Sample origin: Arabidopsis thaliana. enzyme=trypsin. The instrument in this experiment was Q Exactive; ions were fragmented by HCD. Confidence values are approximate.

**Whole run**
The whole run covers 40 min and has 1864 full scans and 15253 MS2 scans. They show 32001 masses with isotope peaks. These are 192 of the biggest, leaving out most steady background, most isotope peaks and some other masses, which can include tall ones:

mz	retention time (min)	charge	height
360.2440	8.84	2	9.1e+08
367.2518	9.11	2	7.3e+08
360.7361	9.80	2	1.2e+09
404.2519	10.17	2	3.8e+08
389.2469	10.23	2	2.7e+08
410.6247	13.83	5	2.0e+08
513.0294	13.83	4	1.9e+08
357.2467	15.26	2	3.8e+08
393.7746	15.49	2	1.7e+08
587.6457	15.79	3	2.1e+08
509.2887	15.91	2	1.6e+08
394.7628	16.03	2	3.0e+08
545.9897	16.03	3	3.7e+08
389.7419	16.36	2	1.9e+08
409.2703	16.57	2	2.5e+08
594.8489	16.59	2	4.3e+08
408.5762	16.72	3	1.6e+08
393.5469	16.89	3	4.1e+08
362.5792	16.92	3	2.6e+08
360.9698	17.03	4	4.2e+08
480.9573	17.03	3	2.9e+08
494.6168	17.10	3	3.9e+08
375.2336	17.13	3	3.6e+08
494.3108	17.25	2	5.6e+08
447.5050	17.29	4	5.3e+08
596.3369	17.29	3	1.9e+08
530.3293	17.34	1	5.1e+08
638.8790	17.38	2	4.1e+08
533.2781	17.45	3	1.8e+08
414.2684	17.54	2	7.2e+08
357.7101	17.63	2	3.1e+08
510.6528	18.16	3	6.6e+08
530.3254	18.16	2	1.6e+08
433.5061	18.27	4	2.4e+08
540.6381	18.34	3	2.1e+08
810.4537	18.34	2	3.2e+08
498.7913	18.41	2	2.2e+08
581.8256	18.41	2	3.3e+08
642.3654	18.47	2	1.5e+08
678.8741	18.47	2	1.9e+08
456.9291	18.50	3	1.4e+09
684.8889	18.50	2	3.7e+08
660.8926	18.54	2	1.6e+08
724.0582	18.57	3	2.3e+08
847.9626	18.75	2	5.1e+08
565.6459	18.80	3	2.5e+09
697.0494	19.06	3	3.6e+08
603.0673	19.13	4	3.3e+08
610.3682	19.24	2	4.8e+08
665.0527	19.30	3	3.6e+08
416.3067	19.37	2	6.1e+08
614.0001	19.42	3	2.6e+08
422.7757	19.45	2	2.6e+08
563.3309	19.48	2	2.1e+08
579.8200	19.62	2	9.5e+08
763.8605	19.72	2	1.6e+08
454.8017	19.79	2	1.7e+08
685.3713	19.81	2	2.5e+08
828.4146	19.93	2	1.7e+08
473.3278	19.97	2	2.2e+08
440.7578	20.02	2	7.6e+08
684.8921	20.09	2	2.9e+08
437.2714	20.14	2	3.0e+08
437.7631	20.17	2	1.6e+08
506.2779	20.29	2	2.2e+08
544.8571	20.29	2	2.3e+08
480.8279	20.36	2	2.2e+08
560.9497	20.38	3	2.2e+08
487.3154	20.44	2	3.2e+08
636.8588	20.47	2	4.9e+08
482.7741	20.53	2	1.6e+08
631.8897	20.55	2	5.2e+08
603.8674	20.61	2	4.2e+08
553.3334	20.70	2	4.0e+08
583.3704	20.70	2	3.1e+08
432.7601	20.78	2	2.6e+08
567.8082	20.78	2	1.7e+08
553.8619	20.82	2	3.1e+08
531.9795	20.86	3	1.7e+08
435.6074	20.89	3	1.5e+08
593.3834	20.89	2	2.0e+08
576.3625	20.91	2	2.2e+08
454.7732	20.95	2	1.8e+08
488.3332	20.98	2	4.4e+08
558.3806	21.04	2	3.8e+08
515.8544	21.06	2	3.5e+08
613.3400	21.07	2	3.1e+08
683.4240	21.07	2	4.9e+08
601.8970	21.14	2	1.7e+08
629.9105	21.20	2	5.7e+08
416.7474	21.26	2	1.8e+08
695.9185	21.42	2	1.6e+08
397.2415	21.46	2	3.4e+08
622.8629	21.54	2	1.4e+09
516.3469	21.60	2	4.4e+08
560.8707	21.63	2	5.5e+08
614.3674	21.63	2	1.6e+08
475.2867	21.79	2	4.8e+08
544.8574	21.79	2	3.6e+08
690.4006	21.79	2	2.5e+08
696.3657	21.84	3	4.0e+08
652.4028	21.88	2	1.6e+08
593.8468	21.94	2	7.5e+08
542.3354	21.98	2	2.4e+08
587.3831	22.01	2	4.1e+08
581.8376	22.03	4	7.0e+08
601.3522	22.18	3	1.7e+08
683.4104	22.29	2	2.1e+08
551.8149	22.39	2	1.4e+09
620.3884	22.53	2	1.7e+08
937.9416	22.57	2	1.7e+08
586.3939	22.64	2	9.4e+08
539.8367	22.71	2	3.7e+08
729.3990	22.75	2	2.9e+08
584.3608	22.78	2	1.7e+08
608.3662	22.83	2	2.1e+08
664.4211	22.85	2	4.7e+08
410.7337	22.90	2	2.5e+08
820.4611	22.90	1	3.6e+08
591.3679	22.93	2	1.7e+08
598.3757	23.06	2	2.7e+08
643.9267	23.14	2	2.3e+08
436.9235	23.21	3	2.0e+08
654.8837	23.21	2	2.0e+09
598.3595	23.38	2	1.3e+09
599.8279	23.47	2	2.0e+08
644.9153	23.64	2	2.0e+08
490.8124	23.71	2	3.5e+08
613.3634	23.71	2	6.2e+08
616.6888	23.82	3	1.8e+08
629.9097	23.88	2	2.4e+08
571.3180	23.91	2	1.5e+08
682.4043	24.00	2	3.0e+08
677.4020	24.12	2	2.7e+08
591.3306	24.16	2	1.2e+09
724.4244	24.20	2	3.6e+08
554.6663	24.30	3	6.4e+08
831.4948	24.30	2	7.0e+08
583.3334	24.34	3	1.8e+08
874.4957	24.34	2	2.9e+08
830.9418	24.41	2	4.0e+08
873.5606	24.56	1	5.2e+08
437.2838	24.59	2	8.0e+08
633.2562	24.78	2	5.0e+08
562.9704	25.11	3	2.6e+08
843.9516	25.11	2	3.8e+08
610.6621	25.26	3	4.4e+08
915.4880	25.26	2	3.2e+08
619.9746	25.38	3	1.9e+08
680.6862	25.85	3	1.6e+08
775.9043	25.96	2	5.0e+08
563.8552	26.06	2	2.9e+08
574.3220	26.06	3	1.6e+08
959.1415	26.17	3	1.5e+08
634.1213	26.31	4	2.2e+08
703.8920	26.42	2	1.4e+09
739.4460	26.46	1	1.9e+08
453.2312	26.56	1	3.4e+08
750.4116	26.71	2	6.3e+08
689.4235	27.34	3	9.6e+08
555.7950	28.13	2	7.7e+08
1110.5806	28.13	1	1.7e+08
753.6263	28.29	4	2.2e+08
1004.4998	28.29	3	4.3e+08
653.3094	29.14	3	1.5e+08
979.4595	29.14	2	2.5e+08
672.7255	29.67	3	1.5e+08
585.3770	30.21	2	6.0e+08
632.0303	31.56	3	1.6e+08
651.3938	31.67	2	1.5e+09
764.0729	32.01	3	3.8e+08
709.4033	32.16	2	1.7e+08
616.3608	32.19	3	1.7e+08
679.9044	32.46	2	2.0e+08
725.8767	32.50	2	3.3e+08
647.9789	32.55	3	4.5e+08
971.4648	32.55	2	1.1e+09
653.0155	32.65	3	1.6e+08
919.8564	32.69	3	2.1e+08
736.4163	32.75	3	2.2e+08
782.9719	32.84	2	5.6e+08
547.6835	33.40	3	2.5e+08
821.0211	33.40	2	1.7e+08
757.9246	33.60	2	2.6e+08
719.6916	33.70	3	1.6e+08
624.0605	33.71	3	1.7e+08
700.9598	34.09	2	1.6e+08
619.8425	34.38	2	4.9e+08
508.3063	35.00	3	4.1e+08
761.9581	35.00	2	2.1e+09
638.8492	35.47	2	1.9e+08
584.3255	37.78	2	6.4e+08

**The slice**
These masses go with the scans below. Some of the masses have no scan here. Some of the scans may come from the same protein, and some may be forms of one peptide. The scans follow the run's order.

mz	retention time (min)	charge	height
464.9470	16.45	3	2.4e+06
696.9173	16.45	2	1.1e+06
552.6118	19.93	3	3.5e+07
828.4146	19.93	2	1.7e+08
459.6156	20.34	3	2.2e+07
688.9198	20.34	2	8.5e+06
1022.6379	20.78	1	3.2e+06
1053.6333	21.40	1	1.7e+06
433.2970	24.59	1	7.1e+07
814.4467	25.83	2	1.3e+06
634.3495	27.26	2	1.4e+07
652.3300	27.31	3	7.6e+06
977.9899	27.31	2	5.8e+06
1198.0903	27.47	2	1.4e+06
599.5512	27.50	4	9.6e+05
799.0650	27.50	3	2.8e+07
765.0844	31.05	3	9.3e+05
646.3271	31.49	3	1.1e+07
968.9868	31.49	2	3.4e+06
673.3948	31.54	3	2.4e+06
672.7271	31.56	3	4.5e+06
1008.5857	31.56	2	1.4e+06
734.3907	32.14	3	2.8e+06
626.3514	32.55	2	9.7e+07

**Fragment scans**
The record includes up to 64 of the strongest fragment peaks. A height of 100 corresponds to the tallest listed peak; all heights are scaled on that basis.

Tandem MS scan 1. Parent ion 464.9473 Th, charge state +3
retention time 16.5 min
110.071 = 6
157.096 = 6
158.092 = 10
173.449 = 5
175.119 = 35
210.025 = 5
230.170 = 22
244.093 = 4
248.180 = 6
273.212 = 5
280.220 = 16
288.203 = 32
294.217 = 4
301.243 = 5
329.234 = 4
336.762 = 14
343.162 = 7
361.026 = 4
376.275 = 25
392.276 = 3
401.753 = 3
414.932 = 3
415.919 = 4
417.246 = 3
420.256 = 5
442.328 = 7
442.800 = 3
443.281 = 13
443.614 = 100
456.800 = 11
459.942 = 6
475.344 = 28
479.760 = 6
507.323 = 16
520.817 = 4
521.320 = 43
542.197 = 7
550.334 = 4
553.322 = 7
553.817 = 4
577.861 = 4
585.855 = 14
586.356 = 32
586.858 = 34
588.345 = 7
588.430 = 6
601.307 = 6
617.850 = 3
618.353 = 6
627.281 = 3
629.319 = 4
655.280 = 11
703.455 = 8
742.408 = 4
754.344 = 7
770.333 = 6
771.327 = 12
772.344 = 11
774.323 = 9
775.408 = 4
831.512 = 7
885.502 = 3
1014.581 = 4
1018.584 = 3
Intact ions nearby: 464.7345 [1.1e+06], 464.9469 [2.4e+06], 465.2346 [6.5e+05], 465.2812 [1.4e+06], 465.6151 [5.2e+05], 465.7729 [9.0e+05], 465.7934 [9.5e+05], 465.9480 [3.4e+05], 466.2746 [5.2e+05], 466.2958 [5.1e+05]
Peptide: (+229.16)-K(+229.16)LM(+15.99)EEIR (fairly high, 90%)
Peak annotations:
158.09: y1-NH3
175.12: y1
230.17: whole tag
288.20: y2
294.22: b1++
417.25: y3
443.61: prec-CH4SO+++
553.32: b5++
742.41: y6-CH4SO

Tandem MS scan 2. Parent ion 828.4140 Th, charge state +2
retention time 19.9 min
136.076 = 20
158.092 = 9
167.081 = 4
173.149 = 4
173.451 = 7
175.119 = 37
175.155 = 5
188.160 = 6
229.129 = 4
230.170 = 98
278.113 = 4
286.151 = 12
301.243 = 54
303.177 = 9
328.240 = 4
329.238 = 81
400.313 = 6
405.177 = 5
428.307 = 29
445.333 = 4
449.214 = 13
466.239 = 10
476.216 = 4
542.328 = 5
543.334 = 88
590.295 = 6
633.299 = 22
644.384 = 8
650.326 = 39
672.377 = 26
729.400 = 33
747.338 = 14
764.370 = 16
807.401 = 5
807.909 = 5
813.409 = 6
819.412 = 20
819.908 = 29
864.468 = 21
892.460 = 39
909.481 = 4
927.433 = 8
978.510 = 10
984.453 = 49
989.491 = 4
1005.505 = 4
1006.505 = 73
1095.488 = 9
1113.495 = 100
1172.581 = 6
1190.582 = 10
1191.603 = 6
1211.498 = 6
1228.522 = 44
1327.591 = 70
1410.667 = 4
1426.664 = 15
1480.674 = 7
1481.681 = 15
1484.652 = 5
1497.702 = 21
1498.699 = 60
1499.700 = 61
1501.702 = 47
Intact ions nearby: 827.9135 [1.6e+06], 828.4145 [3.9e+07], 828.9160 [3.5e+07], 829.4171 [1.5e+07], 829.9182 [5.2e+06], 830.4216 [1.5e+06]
Peptide: (+229.16)-VVDEGYNPSYGAR (high, 99%)
Peak annotations:
136.08: imm(Y)
158.09: y1-NH3
175.12: y1
229.13: y2-NH3
230.17: whole tag
278.11: internal-YN
286.15: y3-NH3
301.24: a1
303.18: y3
329.24: b1
400.31: a2
405.18: internal-PSYG
428.31: b2
449.21: y4-NH3
466.24: y4
476.22: internal-PSYGA
543.33: b3
633.30: y6-NH3
644.38: a4
650.33: y6
672.38: b4
729.40: b5
747.34: y7-NH3
764.37: y7
819.41: prec-H2O++
819.91: prec-NH3++
864.47: a6
892.46: b6
927.43: y8
978.51: a7
984.45: y9
1006.51: b7
1095.49: y10-H2O
1113.50: y10
1172.58: b9-H2O
1190.58: b9
1211.50: y11-NH3
1228.52: y11
1327.59: y12
1410.67: b11

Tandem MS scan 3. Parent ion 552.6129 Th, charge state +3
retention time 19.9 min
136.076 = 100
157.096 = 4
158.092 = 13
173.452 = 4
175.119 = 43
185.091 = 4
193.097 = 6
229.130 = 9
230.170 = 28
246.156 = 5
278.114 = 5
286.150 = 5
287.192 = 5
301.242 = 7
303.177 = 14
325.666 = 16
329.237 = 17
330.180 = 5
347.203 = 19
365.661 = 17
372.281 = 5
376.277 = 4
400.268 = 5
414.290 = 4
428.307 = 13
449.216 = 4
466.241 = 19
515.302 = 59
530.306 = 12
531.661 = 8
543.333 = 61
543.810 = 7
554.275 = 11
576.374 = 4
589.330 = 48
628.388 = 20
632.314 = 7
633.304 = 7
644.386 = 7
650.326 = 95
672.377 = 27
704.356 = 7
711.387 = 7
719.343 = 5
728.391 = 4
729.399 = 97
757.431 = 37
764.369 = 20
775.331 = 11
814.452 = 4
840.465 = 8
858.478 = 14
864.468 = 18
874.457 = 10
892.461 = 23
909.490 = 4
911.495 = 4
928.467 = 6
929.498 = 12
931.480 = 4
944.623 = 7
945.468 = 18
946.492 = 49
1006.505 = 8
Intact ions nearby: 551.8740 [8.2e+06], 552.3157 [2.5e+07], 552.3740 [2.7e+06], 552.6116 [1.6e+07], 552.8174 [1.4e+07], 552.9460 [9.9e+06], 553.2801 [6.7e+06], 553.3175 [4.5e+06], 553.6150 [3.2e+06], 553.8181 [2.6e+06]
The same neutral mass as scan 2, in a different charge state and at about the same time. The peaks in common include that scan's b5, b6, b7, y1, y3, y4, y6 and y7.
Peptide: (+229.16)-VVDEGYNPSYGAR (high, 99%)
Peak annotations:
136.08: imm(Y)
157.10: internal-PS-CO
158.09: y1-NH3
175.12: y1
185.09: internal-PS
229.13: y2-NH3
230.17: whole tag
246.16: y2
278.11: internal-YN
286.15: y3-NH3
301.24: a1
303.18: y3
325.67: y6++
329.24: b1
428.31: b2
449.22: y4-NH3
466.24: y4
543.33: b3
632.31: y6-H2O
633.30: y6-NH3
644.39: a4
650.33: y6
672.38: b4
711.39: b5-H2O
729.40: b5
764.37: y7
864.47: a6
874.46: b6-H2O
892.46: b6
1006.51: b7

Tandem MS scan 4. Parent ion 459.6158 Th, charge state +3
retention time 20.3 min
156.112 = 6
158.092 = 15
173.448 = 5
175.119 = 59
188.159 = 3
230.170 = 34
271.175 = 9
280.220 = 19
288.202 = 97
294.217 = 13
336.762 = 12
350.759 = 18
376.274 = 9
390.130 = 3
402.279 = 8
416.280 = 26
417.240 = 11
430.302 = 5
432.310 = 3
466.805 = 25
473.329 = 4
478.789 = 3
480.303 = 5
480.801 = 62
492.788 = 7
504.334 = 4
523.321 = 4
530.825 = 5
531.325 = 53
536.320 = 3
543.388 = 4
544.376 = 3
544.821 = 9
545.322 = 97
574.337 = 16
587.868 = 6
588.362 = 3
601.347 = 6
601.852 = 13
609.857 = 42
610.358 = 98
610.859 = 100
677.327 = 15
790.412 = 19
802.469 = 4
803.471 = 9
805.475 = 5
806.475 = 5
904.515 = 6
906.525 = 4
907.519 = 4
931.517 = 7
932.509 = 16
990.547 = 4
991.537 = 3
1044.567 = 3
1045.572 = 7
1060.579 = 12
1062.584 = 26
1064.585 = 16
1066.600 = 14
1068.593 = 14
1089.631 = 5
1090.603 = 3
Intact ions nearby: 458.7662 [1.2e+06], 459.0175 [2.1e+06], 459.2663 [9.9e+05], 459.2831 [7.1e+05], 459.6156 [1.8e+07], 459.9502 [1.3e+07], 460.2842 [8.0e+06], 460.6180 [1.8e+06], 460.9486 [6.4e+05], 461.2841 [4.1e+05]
Against scan 1, the neutral mass is about 15.99 Da lighter. Shared peaks include that scan's b1++, y1, y2 and y3. Moved by the same mass, divided by the ion's charge: scan 1's b5++ to 545.32.
Peptide: (+229.16)-K(+229.16)LMEEIR (high, 99%)
Peak annotations:
158.09: y1-NH3
175.12: y1
230.17: whole tag
271.18: y2-NH3
288.20: y2
294.22: b1++
350.76: b2++
390.13: internal-MEE
416.28: b3++
417.24: y3
480.80: b4++
536.32: b5-H2O++
545.32: b5++
677.33: y5
790.41: y6
1089.63: b5

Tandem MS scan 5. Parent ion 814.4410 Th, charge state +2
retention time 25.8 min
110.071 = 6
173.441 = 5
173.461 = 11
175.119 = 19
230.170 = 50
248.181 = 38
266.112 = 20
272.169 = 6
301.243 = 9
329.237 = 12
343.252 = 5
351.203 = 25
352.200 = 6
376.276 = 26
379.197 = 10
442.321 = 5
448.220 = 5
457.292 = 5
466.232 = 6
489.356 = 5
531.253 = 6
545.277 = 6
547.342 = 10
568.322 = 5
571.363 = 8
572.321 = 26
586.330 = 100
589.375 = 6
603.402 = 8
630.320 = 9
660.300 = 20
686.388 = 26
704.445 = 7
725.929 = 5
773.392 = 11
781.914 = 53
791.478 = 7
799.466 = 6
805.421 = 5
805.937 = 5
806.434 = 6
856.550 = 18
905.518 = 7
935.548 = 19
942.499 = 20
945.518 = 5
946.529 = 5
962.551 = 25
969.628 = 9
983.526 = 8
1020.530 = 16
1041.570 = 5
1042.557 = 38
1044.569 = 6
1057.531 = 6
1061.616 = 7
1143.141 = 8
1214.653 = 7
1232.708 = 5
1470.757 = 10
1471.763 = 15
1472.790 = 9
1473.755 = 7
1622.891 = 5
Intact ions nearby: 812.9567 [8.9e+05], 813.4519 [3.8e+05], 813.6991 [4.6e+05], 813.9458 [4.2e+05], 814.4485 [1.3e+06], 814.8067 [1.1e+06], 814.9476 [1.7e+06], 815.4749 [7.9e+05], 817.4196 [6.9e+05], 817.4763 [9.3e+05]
Peptide: (+229.16)-VLEN(+0.98)LGADPSNIR (fairly high, 90%)
Peak annotations:
175.12: y1
230.17: whole tag
301.24: a1
329.24: b1
442.32: b2
568.32: y5-H2O
571.36: b3
586.33: y5
686.39: b4
799.47: b5
805.94: prec-NH3++
806.43: prec-NH3++ M+1
942.50: y9
1042.56: b8
1057.53: y10

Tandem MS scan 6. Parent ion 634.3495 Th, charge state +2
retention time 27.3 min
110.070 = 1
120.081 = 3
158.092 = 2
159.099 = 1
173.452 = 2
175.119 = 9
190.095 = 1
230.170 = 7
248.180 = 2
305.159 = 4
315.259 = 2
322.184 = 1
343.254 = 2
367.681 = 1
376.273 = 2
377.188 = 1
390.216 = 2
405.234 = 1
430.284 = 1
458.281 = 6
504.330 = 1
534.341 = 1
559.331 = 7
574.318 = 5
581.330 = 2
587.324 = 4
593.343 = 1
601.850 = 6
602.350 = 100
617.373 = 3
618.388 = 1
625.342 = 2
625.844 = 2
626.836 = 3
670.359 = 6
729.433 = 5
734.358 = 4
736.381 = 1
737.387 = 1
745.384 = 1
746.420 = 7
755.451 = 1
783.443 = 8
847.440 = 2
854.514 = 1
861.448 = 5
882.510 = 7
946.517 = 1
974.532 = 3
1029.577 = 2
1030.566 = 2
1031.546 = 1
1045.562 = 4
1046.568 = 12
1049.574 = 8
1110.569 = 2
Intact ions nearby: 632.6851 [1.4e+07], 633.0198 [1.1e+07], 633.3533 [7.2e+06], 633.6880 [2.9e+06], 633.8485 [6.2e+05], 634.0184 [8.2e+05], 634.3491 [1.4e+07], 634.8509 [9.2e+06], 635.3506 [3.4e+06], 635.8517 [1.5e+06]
Peptide: (+229.16)-LDEM(+15.99)IVFR (high, 99%)
Peak annotations:
120.08: imm(F)
158.09: y1-NH3
175.12: y1
230.17: whole tag
305.16: y2-NH3
315.26: a1
322.18: y2
343.25: b1
430.28: a2
458.28: b2
534.34: y4
559.33: a3
587.32: b3
602.35: prec-CH4SO++
617.37: y5-CH4SO
625.34: prec-H2O++
625.84: prec-H2O++ M+1
670.36: b4-CH4SO
734.36: b4
746.42: y6-CH4SO
783.44: b5-CH4SO
847.44: b5
861.45: y7-CH4SO
882.51: b6-CH4SO
946.52: b6
1029.58: b7-CH4SO

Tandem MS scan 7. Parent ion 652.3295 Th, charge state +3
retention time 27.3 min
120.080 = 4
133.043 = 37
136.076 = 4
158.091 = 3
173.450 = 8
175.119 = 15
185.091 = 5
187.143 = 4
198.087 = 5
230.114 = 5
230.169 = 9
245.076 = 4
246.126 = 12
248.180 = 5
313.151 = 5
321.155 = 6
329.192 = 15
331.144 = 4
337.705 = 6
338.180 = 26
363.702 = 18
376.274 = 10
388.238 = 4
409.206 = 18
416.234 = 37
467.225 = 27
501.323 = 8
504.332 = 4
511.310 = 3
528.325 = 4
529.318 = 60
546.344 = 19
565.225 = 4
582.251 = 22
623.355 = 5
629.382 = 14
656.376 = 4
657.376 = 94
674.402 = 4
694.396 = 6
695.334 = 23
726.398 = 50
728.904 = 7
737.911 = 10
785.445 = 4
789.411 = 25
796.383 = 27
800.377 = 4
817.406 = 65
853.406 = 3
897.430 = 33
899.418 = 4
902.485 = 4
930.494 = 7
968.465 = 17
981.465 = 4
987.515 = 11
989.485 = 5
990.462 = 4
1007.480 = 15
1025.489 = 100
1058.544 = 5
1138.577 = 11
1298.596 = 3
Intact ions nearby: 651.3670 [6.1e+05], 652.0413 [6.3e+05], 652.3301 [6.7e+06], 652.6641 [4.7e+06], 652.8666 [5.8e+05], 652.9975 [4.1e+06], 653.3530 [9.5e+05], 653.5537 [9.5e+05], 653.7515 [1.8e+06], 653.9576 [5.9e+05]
Peptide: (+229.16)-GELQC(+57.02)IGATTLDEYR (low, 50%) / (+229.16)-GELQC(+57.02)IGATTIDEYR (low, 50%)
Peak annotations for the leading candidate:
133.04: imm(C(cam))
136.08: imm(Y)
158.09: y1-NH3
175.12: y1
230.11: internal-GAT
230.17: whole tag
245.08: internal-DE
321.16: y2-NH3
331.14: internal-C(+57.02)IG
338.18: y2
388.24: a2
416.23: b2
467.23: y3
501.32: a3
511.31: b3-H2O
529.32: b3
565.23: y4-NH3
582.25: y4
629.38: a4
657.38: b4
695.33: y5
789.41: a5
796.38: y6
800.38: b5-NH3
817.41: b5
897.43: y7
930.49: b6
968.47: y8
987.52: b7
1007.48: y9-H2O
1025.49: y9
1058.54: b8
1138.58: y10
1298.60: y11

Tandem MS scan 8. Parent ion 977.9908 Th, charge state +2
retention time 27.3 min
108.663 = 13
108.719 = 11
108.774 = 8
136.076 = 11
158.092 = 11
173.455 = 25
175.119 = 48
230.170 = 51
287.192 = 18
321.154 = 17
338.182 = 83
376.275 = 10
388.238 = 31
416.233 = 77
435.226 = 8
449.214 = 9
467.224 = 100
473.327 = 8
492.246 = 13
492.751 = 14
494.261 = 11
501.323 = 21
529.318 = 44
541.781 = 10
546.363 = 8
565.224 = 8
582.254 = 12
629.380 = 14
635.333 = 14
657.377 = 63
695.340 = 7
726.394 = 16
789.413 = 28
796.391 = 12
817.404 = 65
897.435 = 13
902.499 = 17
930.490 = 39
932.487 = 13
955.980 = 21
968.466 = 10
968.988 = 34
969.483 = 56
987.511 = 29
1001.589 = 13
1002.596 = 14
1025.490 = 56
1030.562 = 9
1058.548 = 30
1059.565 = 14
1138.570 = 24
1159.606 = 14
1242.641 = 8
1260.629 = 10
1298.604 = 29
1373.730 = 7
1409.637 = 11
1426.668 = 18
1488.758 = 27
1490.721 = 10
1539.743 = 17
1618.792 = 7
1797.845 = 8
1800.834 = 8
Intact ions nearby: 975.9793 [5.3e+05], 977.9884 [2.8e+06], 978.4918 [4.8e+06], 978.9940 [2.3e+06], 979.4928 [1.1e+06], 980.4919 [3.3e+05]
Peptide: (+229.16)-GELQC(+57.02)IGATTLDEYR (low, 50%) / (+229.16)-GELQC(+57.02)IGATTIDEYR (low, 50%)
Peak annotations for the leading candidate:
136.08: imm(Y)
158.09: y1-NH3
175.12: y1
230.17: whole tag
287.19: b1
321.15: y2-NH3
338.18: y2
388.24: a2
416.23: b2
449.21: y7++
467.22: y3
501.32: a3
529.32: b3
565.22: y4-NH3
582.25: y4
629.38: a4
657.38: b4
695.34: y5
789.41: a5
796.39: y6
817.40: b5
897.44: y7
902.50: a6
930.49: b6
968.47: y8
968.99: prec-H2O++
969.48: prec-NH3++
987.51: b7
1025.49: y9
1058.55: b8
1138.57: y10
1159.61: b9
1242.64: b10-H2O
1298.60: y11
1373.73: b11
1409.64: y12-NH3
1426.67: y12
1488.76: b12
1539.74: y13

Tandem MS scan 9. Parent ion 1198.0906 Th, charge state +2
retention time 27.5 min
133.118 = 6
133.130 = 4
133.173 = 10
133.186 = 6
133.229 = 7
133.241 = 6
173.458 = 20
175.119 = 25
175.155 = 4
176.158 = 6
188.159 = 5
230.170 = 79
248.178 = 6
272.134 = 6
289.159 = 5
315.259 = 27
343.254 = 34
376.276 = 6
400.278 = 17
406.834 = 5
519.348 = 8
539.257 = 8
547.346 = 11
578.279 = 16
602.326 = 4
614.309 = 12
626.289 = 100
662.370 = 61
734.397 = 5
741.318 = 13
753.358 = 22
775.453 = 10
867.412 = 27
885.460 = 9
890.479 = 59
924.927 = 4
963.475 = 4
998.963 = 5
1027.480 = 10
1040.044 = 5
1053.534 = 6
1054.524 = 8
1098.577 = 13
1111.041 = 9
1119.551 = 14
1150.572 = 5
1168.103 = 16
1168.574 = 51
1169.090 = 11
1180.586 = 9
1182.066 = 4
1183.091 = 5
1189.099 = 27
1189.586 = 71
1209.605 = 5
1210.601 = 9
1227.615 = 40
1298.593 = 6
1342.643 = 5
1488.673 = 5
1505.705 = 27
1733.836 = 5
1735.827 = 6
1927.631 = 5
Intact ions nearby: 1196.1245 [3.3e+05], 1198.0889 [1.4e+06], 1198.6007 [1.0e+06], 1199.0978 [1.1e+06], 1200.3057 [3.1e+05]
Peptide: (+229.16)-IGFDLDYDEK(+229.16)DSSYNR (high, 99%)
Peak annotations:
175.12: y1
230.17: whole tag
272.13: y2-NH3
289.16: y2
315.26: a1
343.25: b1
400.28: b2
519.35: a3
539.26: y4
547.35: b3
614.31: y8++
626.29: y5
662.37: b4
741.32: y6
753.36: y10++
775.45: b5
867.41: y12++
885.46: b11++
890.48: b6
924.93: y13++
963.48: b13-H2O++
1053.53: b7
1098.58: y7
1111.04: b15++
1150.57: b8-H2O
1168.57: b8
1189.10: prec-H2O++
1189.59: prec-NH3++
1209.61: y8-H2O
1210.60: y8-NH3
1227.62: y8
1342.64: y9
1488.67: y10-NH3
1505.71: y10
1733.84: y12

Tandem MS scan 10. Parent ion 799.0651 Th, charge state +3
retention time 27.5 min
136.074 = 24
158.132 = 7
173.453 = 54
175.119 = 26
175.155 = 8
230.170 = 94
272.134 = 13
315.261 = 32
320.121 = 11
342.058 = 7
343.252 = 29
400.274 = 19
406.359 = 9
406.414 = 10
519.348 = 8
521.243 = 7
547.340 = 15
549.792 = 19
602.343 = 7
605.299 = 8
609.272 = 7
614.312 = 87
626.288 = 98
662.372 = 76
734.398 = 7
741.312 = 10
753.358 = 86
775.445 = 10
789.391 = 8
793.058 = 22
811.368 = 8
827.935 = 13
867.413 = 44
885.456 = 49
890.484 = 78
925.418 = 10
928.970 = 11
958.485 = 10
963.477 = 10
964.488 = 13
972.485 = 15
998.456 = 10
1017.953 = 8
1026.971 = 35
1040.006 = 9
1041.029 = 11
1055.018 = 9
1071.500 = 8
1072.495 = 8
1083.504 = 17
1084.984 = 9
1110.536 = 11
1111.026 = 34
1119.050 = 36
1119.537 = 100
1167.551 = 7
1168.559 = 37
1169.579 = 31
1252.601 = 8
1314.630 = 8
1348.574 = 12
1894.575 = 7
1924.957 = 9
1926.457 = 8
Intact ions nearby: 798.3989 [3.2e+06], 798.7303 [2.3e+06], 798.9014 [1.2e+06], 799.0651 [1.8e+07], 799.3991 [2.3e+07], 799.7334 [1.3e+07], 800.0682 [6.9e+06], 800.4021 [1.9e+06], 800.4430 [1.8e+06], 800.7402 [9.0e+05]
Same neutral mass as scan 9, in a different charge state and at about the same time. Shared peaks include that scan's b11++, b15++, y1, y5, y6, y8++, y10++ and y12++.
Peptide: (+229.16)-IGFDLDYDEK(+229.16)DSSYNR (high, 99%)
Peak annotations:
136.07: imm(Y)
175.12: y1
230.17: whole tag
272.13: y2-NH3
315.26: a1
320.12: internal-GFD
343.25: b1
400.27: b2
519.35: a3
521.24: y4-H2O
547.34: b3
549.79: y7++
605.30: y8-H2O++
609.27: y5-NH3
614.31: y8++
626.29: y5
662.37: b4
741.31: y6
753.36: y10++
775.45: b5
793.06: prec-H2O+++
827.94: b10++
867.41: y12++
885.46: b11++
890.48: b6
928.97: b12++
963.48: b13-H2O++
972.49: b13++
998.46: y14++
1017.95: y15-H2O++
1026.97: y15++
1111.03: b15++
1168.56: b8

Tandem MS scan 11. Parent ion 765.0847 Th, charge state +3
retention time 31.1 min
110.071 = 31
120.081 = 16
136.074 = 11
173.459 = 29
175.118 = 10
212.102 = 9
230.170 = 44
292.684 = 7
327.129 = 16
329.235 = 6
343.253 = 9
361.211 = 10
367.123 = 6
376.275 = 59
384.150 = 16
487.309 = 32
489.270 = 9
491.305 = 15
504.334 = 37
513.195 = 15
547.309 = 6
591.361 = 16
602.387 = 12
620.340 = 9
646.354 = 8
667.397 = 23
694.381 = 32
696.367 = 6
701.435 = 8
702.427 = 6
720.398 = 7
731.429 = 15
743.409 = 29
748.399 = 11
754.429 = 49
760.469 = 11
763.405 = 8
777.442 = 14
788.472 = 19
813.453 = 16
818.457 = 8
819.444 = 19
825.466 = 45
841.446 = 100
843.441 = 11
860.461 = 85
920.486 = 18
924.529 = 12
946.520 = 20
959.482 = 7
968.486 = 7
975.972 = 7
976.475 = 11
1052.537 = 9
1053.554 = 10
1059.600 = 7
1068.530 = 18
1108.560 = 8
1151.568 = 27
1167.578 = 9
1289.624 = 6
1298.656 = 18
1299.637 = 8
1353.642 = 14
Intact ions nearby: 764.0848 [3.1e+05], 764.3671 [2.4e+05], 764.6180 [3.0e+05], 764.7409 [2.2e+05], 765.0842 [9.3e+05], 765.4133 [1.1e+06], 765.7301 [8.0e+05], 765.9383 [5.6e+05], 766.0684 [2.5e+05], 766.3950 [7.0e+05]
Peptide: (+229.16)-GSLPFSQISNLTAQEDK(+229.16) (high, 99%)
Peak annotations:
120.08: imm(F)
230.17: whole tag
376.28: y1
487.31: b3
491.31: y2
620.34: y3
731.43: b5
748.40: y4
818.46: b6
819.44: y5
920.49: y6
946.52: b7
1059.60: b8

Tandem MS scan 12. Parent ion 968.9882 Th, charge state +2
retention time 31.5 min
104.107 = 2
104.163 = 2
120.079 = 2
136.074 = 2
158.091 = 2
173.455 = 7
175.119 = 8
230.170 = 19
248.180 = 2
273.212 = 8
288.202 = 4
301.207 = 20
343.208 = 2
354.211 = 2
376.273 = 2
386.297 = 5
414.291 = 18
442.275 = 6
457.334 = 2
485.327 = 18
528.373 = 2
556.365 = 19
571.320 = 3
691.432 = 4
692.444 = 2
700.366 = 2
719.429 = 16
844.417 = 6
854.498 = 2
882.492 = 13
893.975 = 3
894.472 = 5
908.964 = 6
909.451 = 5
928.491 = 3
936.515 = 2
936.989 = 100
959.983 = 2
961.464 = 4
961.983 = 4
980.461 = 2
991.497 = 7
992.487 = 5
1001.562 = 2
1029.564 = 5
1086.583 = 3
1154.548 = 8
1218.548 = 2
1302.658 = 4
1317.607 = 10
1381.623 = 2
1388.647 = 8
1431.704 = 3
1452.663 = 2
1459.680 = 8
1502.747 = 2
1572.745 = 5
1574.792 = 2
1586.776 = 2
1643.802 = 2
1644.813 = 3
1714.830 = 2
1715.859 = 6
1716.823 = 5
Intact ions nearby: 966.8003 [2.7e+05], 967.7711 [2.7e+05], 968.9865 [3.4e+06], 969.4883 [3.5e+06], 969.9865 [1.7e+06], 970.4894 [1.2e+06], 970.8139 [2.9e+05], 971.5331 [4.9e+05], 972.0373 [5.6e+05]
Peptide: (+229.16)-ALAAYYFGSEEAM(+15.99)IR (high, 99%)
Peak annotations:
120.08: imm(F)
136.07: imm(Y)
158.09: y1-NH3
175.12: y1
230.17: whole tag
273.21: a1
288.20: y2
301.21: b1
386.30: a2
414.29: b2
442.28: y4-CH4SO
457.33: a3
485.33: b3
528.37: a4
556.37: b4
571.32: y5-CH4SO
691.43: a5
700.37: y6-CH4SO
719.43: b5
844.42: y8-CH4SO
854.50: a6
882.49: b6
936.99: prec-CH4SO++
959.98: prec-H2O++
1001.56: a7
1029.56: b7
1086.58: b8
1154.55: y10-CH4SO
1218.55: y10
1302.66: b10
1317.61: y11-CH4SO
1381.62: y11
1388.65: y12-CH4SO
1431.70: b11
1452.66: y12
1459.68: y13-CH4SO
1502.75: b12

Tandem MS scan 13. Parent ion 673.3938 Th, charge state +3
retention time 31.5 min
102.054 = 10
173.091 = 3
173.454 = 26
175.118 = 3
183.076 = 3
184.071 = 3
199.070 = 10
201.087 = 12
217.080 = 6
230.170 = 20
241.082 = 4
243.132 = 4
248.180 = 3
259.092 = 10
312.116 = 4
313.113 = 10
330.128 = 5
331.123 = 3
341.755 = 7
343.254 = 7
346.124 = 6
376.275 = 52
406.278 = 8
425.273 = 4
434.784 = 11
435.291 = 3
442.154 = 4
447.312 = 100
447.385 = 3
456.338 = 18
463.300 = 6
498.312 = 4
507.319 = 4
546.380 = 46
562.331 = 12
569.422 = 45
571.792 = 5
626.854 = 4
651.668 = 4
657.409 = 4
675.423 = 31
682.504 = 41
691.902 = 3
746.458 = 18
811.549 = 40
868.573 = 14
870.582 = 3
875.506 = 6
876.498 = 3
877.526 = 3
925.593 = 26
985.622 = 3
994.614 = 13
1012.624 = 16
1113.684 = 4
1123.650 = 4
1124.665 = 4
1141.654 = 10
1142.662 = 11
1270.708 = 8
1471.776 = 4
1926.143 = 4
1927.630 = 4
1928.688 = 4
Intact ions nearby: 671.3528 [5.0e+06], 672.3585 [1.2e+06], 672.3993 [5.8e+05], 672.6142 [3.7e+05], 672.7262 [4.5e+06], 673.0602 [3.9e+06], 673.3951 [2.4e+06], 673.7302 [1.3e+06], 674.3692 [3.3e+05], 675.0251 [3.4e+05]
Peptide: (+229.16)-LLILEGGSEEAEVAK(+229.16) via the M+2 peak (high, 99%)
Peak annotations:
102.05: imm(E)
173.09: internal-EA-CO
183.08: internal-EA-H2O
199.07: internal-SE-H2O
201.09: internal-EA
217.08: internal-SE
230.17: whole tag
241.08: internal-EE-H2O
243.13: internal-LE
259.09: internal-EE
312.12: internal-EEA-H2O
330.13: internal-EEA
331.12: internal-EGGS
343.25: b1
346.12: internal-SEE
376.28: y1
447.31: y2
456.34: b2
546.38: y3
569.42: b3
657.41: y4-H2O
675.42: y4
682.50: b4
746.46: y5
811.55: b5
868.57: b6
875.51: y6
925.59: b7
994.61: b8-H2O
1012.62: b8
1123.65: b9-H2O
1270.71: b10

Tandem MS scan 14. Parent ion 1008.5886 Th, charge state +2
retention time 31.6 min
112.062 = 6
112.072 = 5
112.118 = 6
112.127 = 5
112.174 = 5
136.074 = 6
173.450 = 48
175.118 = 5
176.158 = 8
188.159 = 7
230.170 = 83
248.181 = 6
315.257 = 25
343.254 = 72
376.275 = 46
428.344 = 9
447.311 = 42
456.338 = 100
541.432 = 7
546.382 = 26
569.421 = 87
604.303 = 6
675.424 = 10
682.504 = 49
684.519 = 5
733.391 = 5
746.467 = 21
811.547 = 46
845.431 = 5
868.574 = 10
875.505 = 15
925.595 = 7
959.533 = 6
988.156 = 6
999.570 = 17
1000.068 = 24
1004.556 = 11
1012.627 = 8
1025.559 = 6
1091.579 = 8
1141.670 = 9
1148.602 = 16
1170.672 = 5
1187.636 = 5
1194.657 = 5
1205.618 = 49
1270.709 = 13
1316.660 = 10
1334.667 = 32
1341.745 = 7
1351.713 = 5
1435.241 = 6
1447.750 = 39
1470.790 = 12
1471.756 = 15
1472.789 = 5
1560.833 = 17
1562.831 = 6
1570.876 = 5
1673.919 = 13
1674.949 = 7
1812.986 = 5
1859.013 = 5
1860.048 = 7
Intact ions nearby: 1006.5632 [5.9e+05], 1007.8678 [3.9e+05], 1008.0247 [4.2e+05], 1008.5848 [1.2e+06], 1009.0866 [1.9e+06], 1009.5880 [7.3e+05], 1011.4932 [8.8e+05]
Peptide: (+229.16)-LLILEGGSEEAEVAK(+229.16) (high, 99%)
Peak annotations:
230.17: whole tag
315.26: a1
343.25: b1
376.28: y1
428.34: a2
447.31: y2
456.34: b2
541.43: a3
546.38: y3
569.42: b3
675.42: y4
682.50: b4
746.47: y5
811.55: b5
868.57: b6
875.51: y6
925.60: b7
999.57: prec-H2O++
1000.07: prec-NH3++
1004.56: y7
1012.63: b8
1091.58: y8
1141.67: b9
1148.60: y9
1205.62: y10
1270.71: b10
1316.66: y11-H2O
1334.67: y11
1341.75: b11
1447.75: y12
1470.79: b12
1560.83: y13
1673.92: y14

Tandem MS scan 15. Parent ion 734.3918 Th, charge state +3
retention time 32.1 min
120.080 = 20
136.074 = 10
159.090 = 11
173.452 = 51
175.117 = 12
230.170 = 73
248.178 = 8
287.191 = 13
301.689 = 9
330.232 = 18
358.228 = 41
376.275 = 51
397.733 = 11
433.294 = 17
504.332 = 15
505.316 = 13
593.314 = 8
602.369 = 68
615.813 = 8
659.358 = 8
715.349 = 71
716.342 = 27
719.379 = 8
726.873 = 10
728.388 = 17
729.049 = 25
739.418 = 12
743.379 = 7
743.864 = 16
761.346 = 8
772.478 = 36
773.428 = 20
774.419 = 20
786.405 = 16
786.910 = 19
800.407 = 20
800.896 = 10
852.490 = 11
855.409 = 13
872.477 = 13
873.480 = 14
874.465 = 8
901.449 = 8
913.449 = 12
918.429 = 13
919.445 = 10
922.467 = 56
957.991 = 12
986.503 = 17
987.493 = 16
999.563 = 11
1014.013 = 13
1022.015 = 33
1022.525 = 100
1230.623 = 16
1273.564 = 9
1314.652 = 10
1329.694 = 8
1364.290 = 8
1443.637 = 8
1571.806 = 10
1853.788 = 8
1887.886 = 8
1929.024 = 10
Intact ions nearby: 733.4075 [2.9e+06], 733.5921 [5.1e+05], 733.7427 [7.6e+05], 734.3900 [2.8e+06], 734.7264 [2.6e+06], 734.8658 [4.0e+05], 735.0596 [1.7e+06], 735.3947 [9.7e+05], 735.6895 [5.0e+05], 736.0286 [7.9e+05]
Peptide: (+229.16)-GAPFGNVVSFSDGLPEK(+229.16) and a sodium ion in place of a proton (+21.982 Da), position not fixed by the fragments (fairly high, 90%)
Peak annotations:
120.08: imm(F)
230.17: whole tag
287.19: b1
301.69: y3++
330.23: a2
358.23: b2
376.28: y1
505.32: y2
602.37: y3
615.81: y9++
659.36: b5
728.39: prec-H2O+++
772.48: y5
773.43: b6
800.41: y13++
872.48: b7
873.48: b7 M+1
922.47: y15++
957.99: y16++
1230.62: y9
1329.69: y10

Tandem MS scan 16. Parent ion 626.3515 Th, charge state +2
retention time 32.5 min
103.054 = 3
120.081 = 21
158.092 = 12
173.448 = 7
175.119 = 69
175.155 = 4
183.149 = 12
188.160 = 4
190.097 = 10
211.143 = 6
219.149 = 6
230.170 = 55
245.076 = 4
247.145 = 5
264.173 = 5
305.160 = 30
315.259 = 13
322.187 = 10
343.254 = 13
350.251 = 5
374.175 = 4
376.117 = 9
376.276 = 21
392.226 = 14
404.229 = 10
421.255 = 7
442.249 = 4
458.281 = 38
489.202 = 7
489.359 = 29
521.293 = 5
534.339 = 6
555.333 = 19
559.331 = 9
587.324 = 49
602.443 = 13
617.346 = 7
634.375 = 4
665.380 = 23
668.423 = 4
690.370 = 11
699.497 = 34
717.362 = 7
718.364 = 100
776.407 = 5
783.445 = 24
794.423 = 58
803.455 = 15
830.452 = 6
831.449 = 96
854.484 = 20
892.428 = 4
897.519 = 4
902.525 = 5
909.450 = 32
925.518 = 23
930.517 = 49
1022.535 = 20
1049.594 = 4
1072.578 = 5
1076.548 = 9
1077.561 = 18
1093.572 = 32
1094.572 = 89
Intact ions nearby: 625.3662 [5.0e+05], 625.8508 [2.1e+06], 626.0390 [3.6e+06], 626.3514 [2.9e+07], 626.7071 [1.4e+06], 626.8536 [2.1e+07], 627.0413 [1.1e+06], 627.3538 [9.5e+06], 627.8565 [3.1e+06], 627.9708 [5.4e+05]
Against scan 6, the neutral mass is about 16.00 Da lighter. The peaks in common include that scan's b1, b2, b3, y1, y2 and y4. Moved by the same mass: that scan's b4 to 718.36, b5 to 831.45, b6 to 930.52.
Peptide: (+229.16)-LDEMIVFR (high, 99%)
Peak annotations:
120.08: imm(F)
158.09: y1-NH3
175.12: y1
219.15: internal-VF-CO
230.17: whole tag
245.08: internal-DE
247.15: internal-VF
305.16: y2-NH3
315.26: a1
322.19: y2
343.25: b1
374.18: internal-EMI
376.12: internal-DEM
404.23: y3-NH3
421.26: y3
458.28: b2
489.20: internal-DEMI
534.34: y4
559.33: a3
587.32: b3
617.35: prec-H2O++
665.38: y5
690.37: a4
718.36: b4
776.41: y6-H2O
794.42: y6
803.46: a5
831.45: b5
892.43: y7-NH3
902.53: a6
909.45: y7
930.52: b6

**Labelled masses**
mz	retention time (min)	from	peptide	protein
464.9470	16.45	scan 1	(+229.16)-K(+229.16)LM(+15.99)EEIR	CLPC1 (or a close relative)
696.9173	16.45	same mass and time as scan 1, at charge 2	(+229.16)-K(+229.16)LM(+15.99)EEIR	CLPC1 (or a close relative)
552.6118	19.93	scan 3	(+229.16)-VVDEGYNPSYGAR	CLPC1
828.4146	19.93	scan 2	(+229.16)-VVDEGYNPSYGAR	CLPC1
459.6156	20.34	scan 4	(+229.16)-K(+229.16)LMEEIR	CLPC1 (or a close relative)
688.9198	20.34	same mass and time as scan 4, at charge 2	(+229.16)-K(+229.16)LMEEIR	CLPC1 (or a close relative)
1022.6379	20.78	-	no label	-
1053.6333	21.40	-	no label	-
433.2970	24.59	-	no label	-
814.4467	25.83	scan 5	(+229.16)-VLEN(+0.98)LGADPSNIR	CLPC1 (or a close relative)
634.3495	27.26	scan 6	(+229.16)-LDEM(+15.99)IVFR	CLPC1 (or a close relative)
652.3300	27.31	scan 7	(+229.16)-GELQC(+57.02)IGATTLDEYR (I or L uncertain)	CLPC1 (or a close relative)
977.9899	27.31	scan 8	(+229.16)-GELQC(+57.02)IGATTLDEYR (I or L uncertain)	CLPC1 (or a close relative)
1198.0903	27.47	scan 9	(+229.16)-IGFDLDYDEK(+229.16)DSSYNR	CLPC1
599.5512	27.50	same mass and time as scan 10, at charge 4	(+229.16)-IGFDLDYDEK(+229.16)DSSYNR	CLPC1
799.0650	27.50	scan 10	(+229.16)-IGFDLDYDEK(+229.16)DSSYNR	CLPC1
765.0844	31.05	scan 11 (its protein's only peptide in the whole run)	(+229.16)-GSLPFSQISNLTAQEDK(+229.16)	ITPK1 (rests on one peptide)
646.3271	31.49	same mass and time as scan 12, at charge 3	(+229.16)-ALAAYYFGSEEAM(+15.99)IR	CLPC1 (or a close relative)
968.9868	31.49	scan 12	(+229.16)-ALAAYYFGSEEAM(+15.99)IR	CLPC1 (or a close relative)
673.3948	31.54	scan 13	(+229.16)-LLILEGGSEEAEVAK(+229.16) via the M+2 peak	hypothetical protein (A0A7G2E854)
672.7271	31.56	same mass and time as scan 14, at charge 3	(+229.16)-LLILEGGSEEAEVAK(+229.16)	hypothetical protein (A0A7G2E854)
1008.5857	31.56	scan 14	(+229.16)-LLILEGGSEEAEVAK(+229.16)	hypothetical protein (A0A7G2E854)
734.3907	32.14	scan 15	(+229.16)-GAPFGNVVSFSDGLPEK(+229.16) + a sodium ion in place of a proton (+21.982 Da) (site open)	hypothetical protein (A0A7G2E854)
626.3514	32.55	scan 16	(+229.16)-LDEMIVFR	CLPC1 (or a close relative)

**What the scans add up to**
- Scans 1, 2, 3, 4, 5, 6, 7, 8, 9, 10, 12 and 16: 7 peptides of Chaperone protein ClpC1, chloroplastic (CLPC1, Q9FI56). These scans cover residues 216-228, 357-363, 401-415, 657-671, 772-787, 808-815 and 854-866 of its 929 residues. 5 of the peptides could also come from a close relative.
- Scans 13, 14 and 15: 2 peptides of hypothetical protein (AT9943_LOCUS6359, A0A7G2E854). These scans cover residues 276-292 and 347-361 of its 419 residues.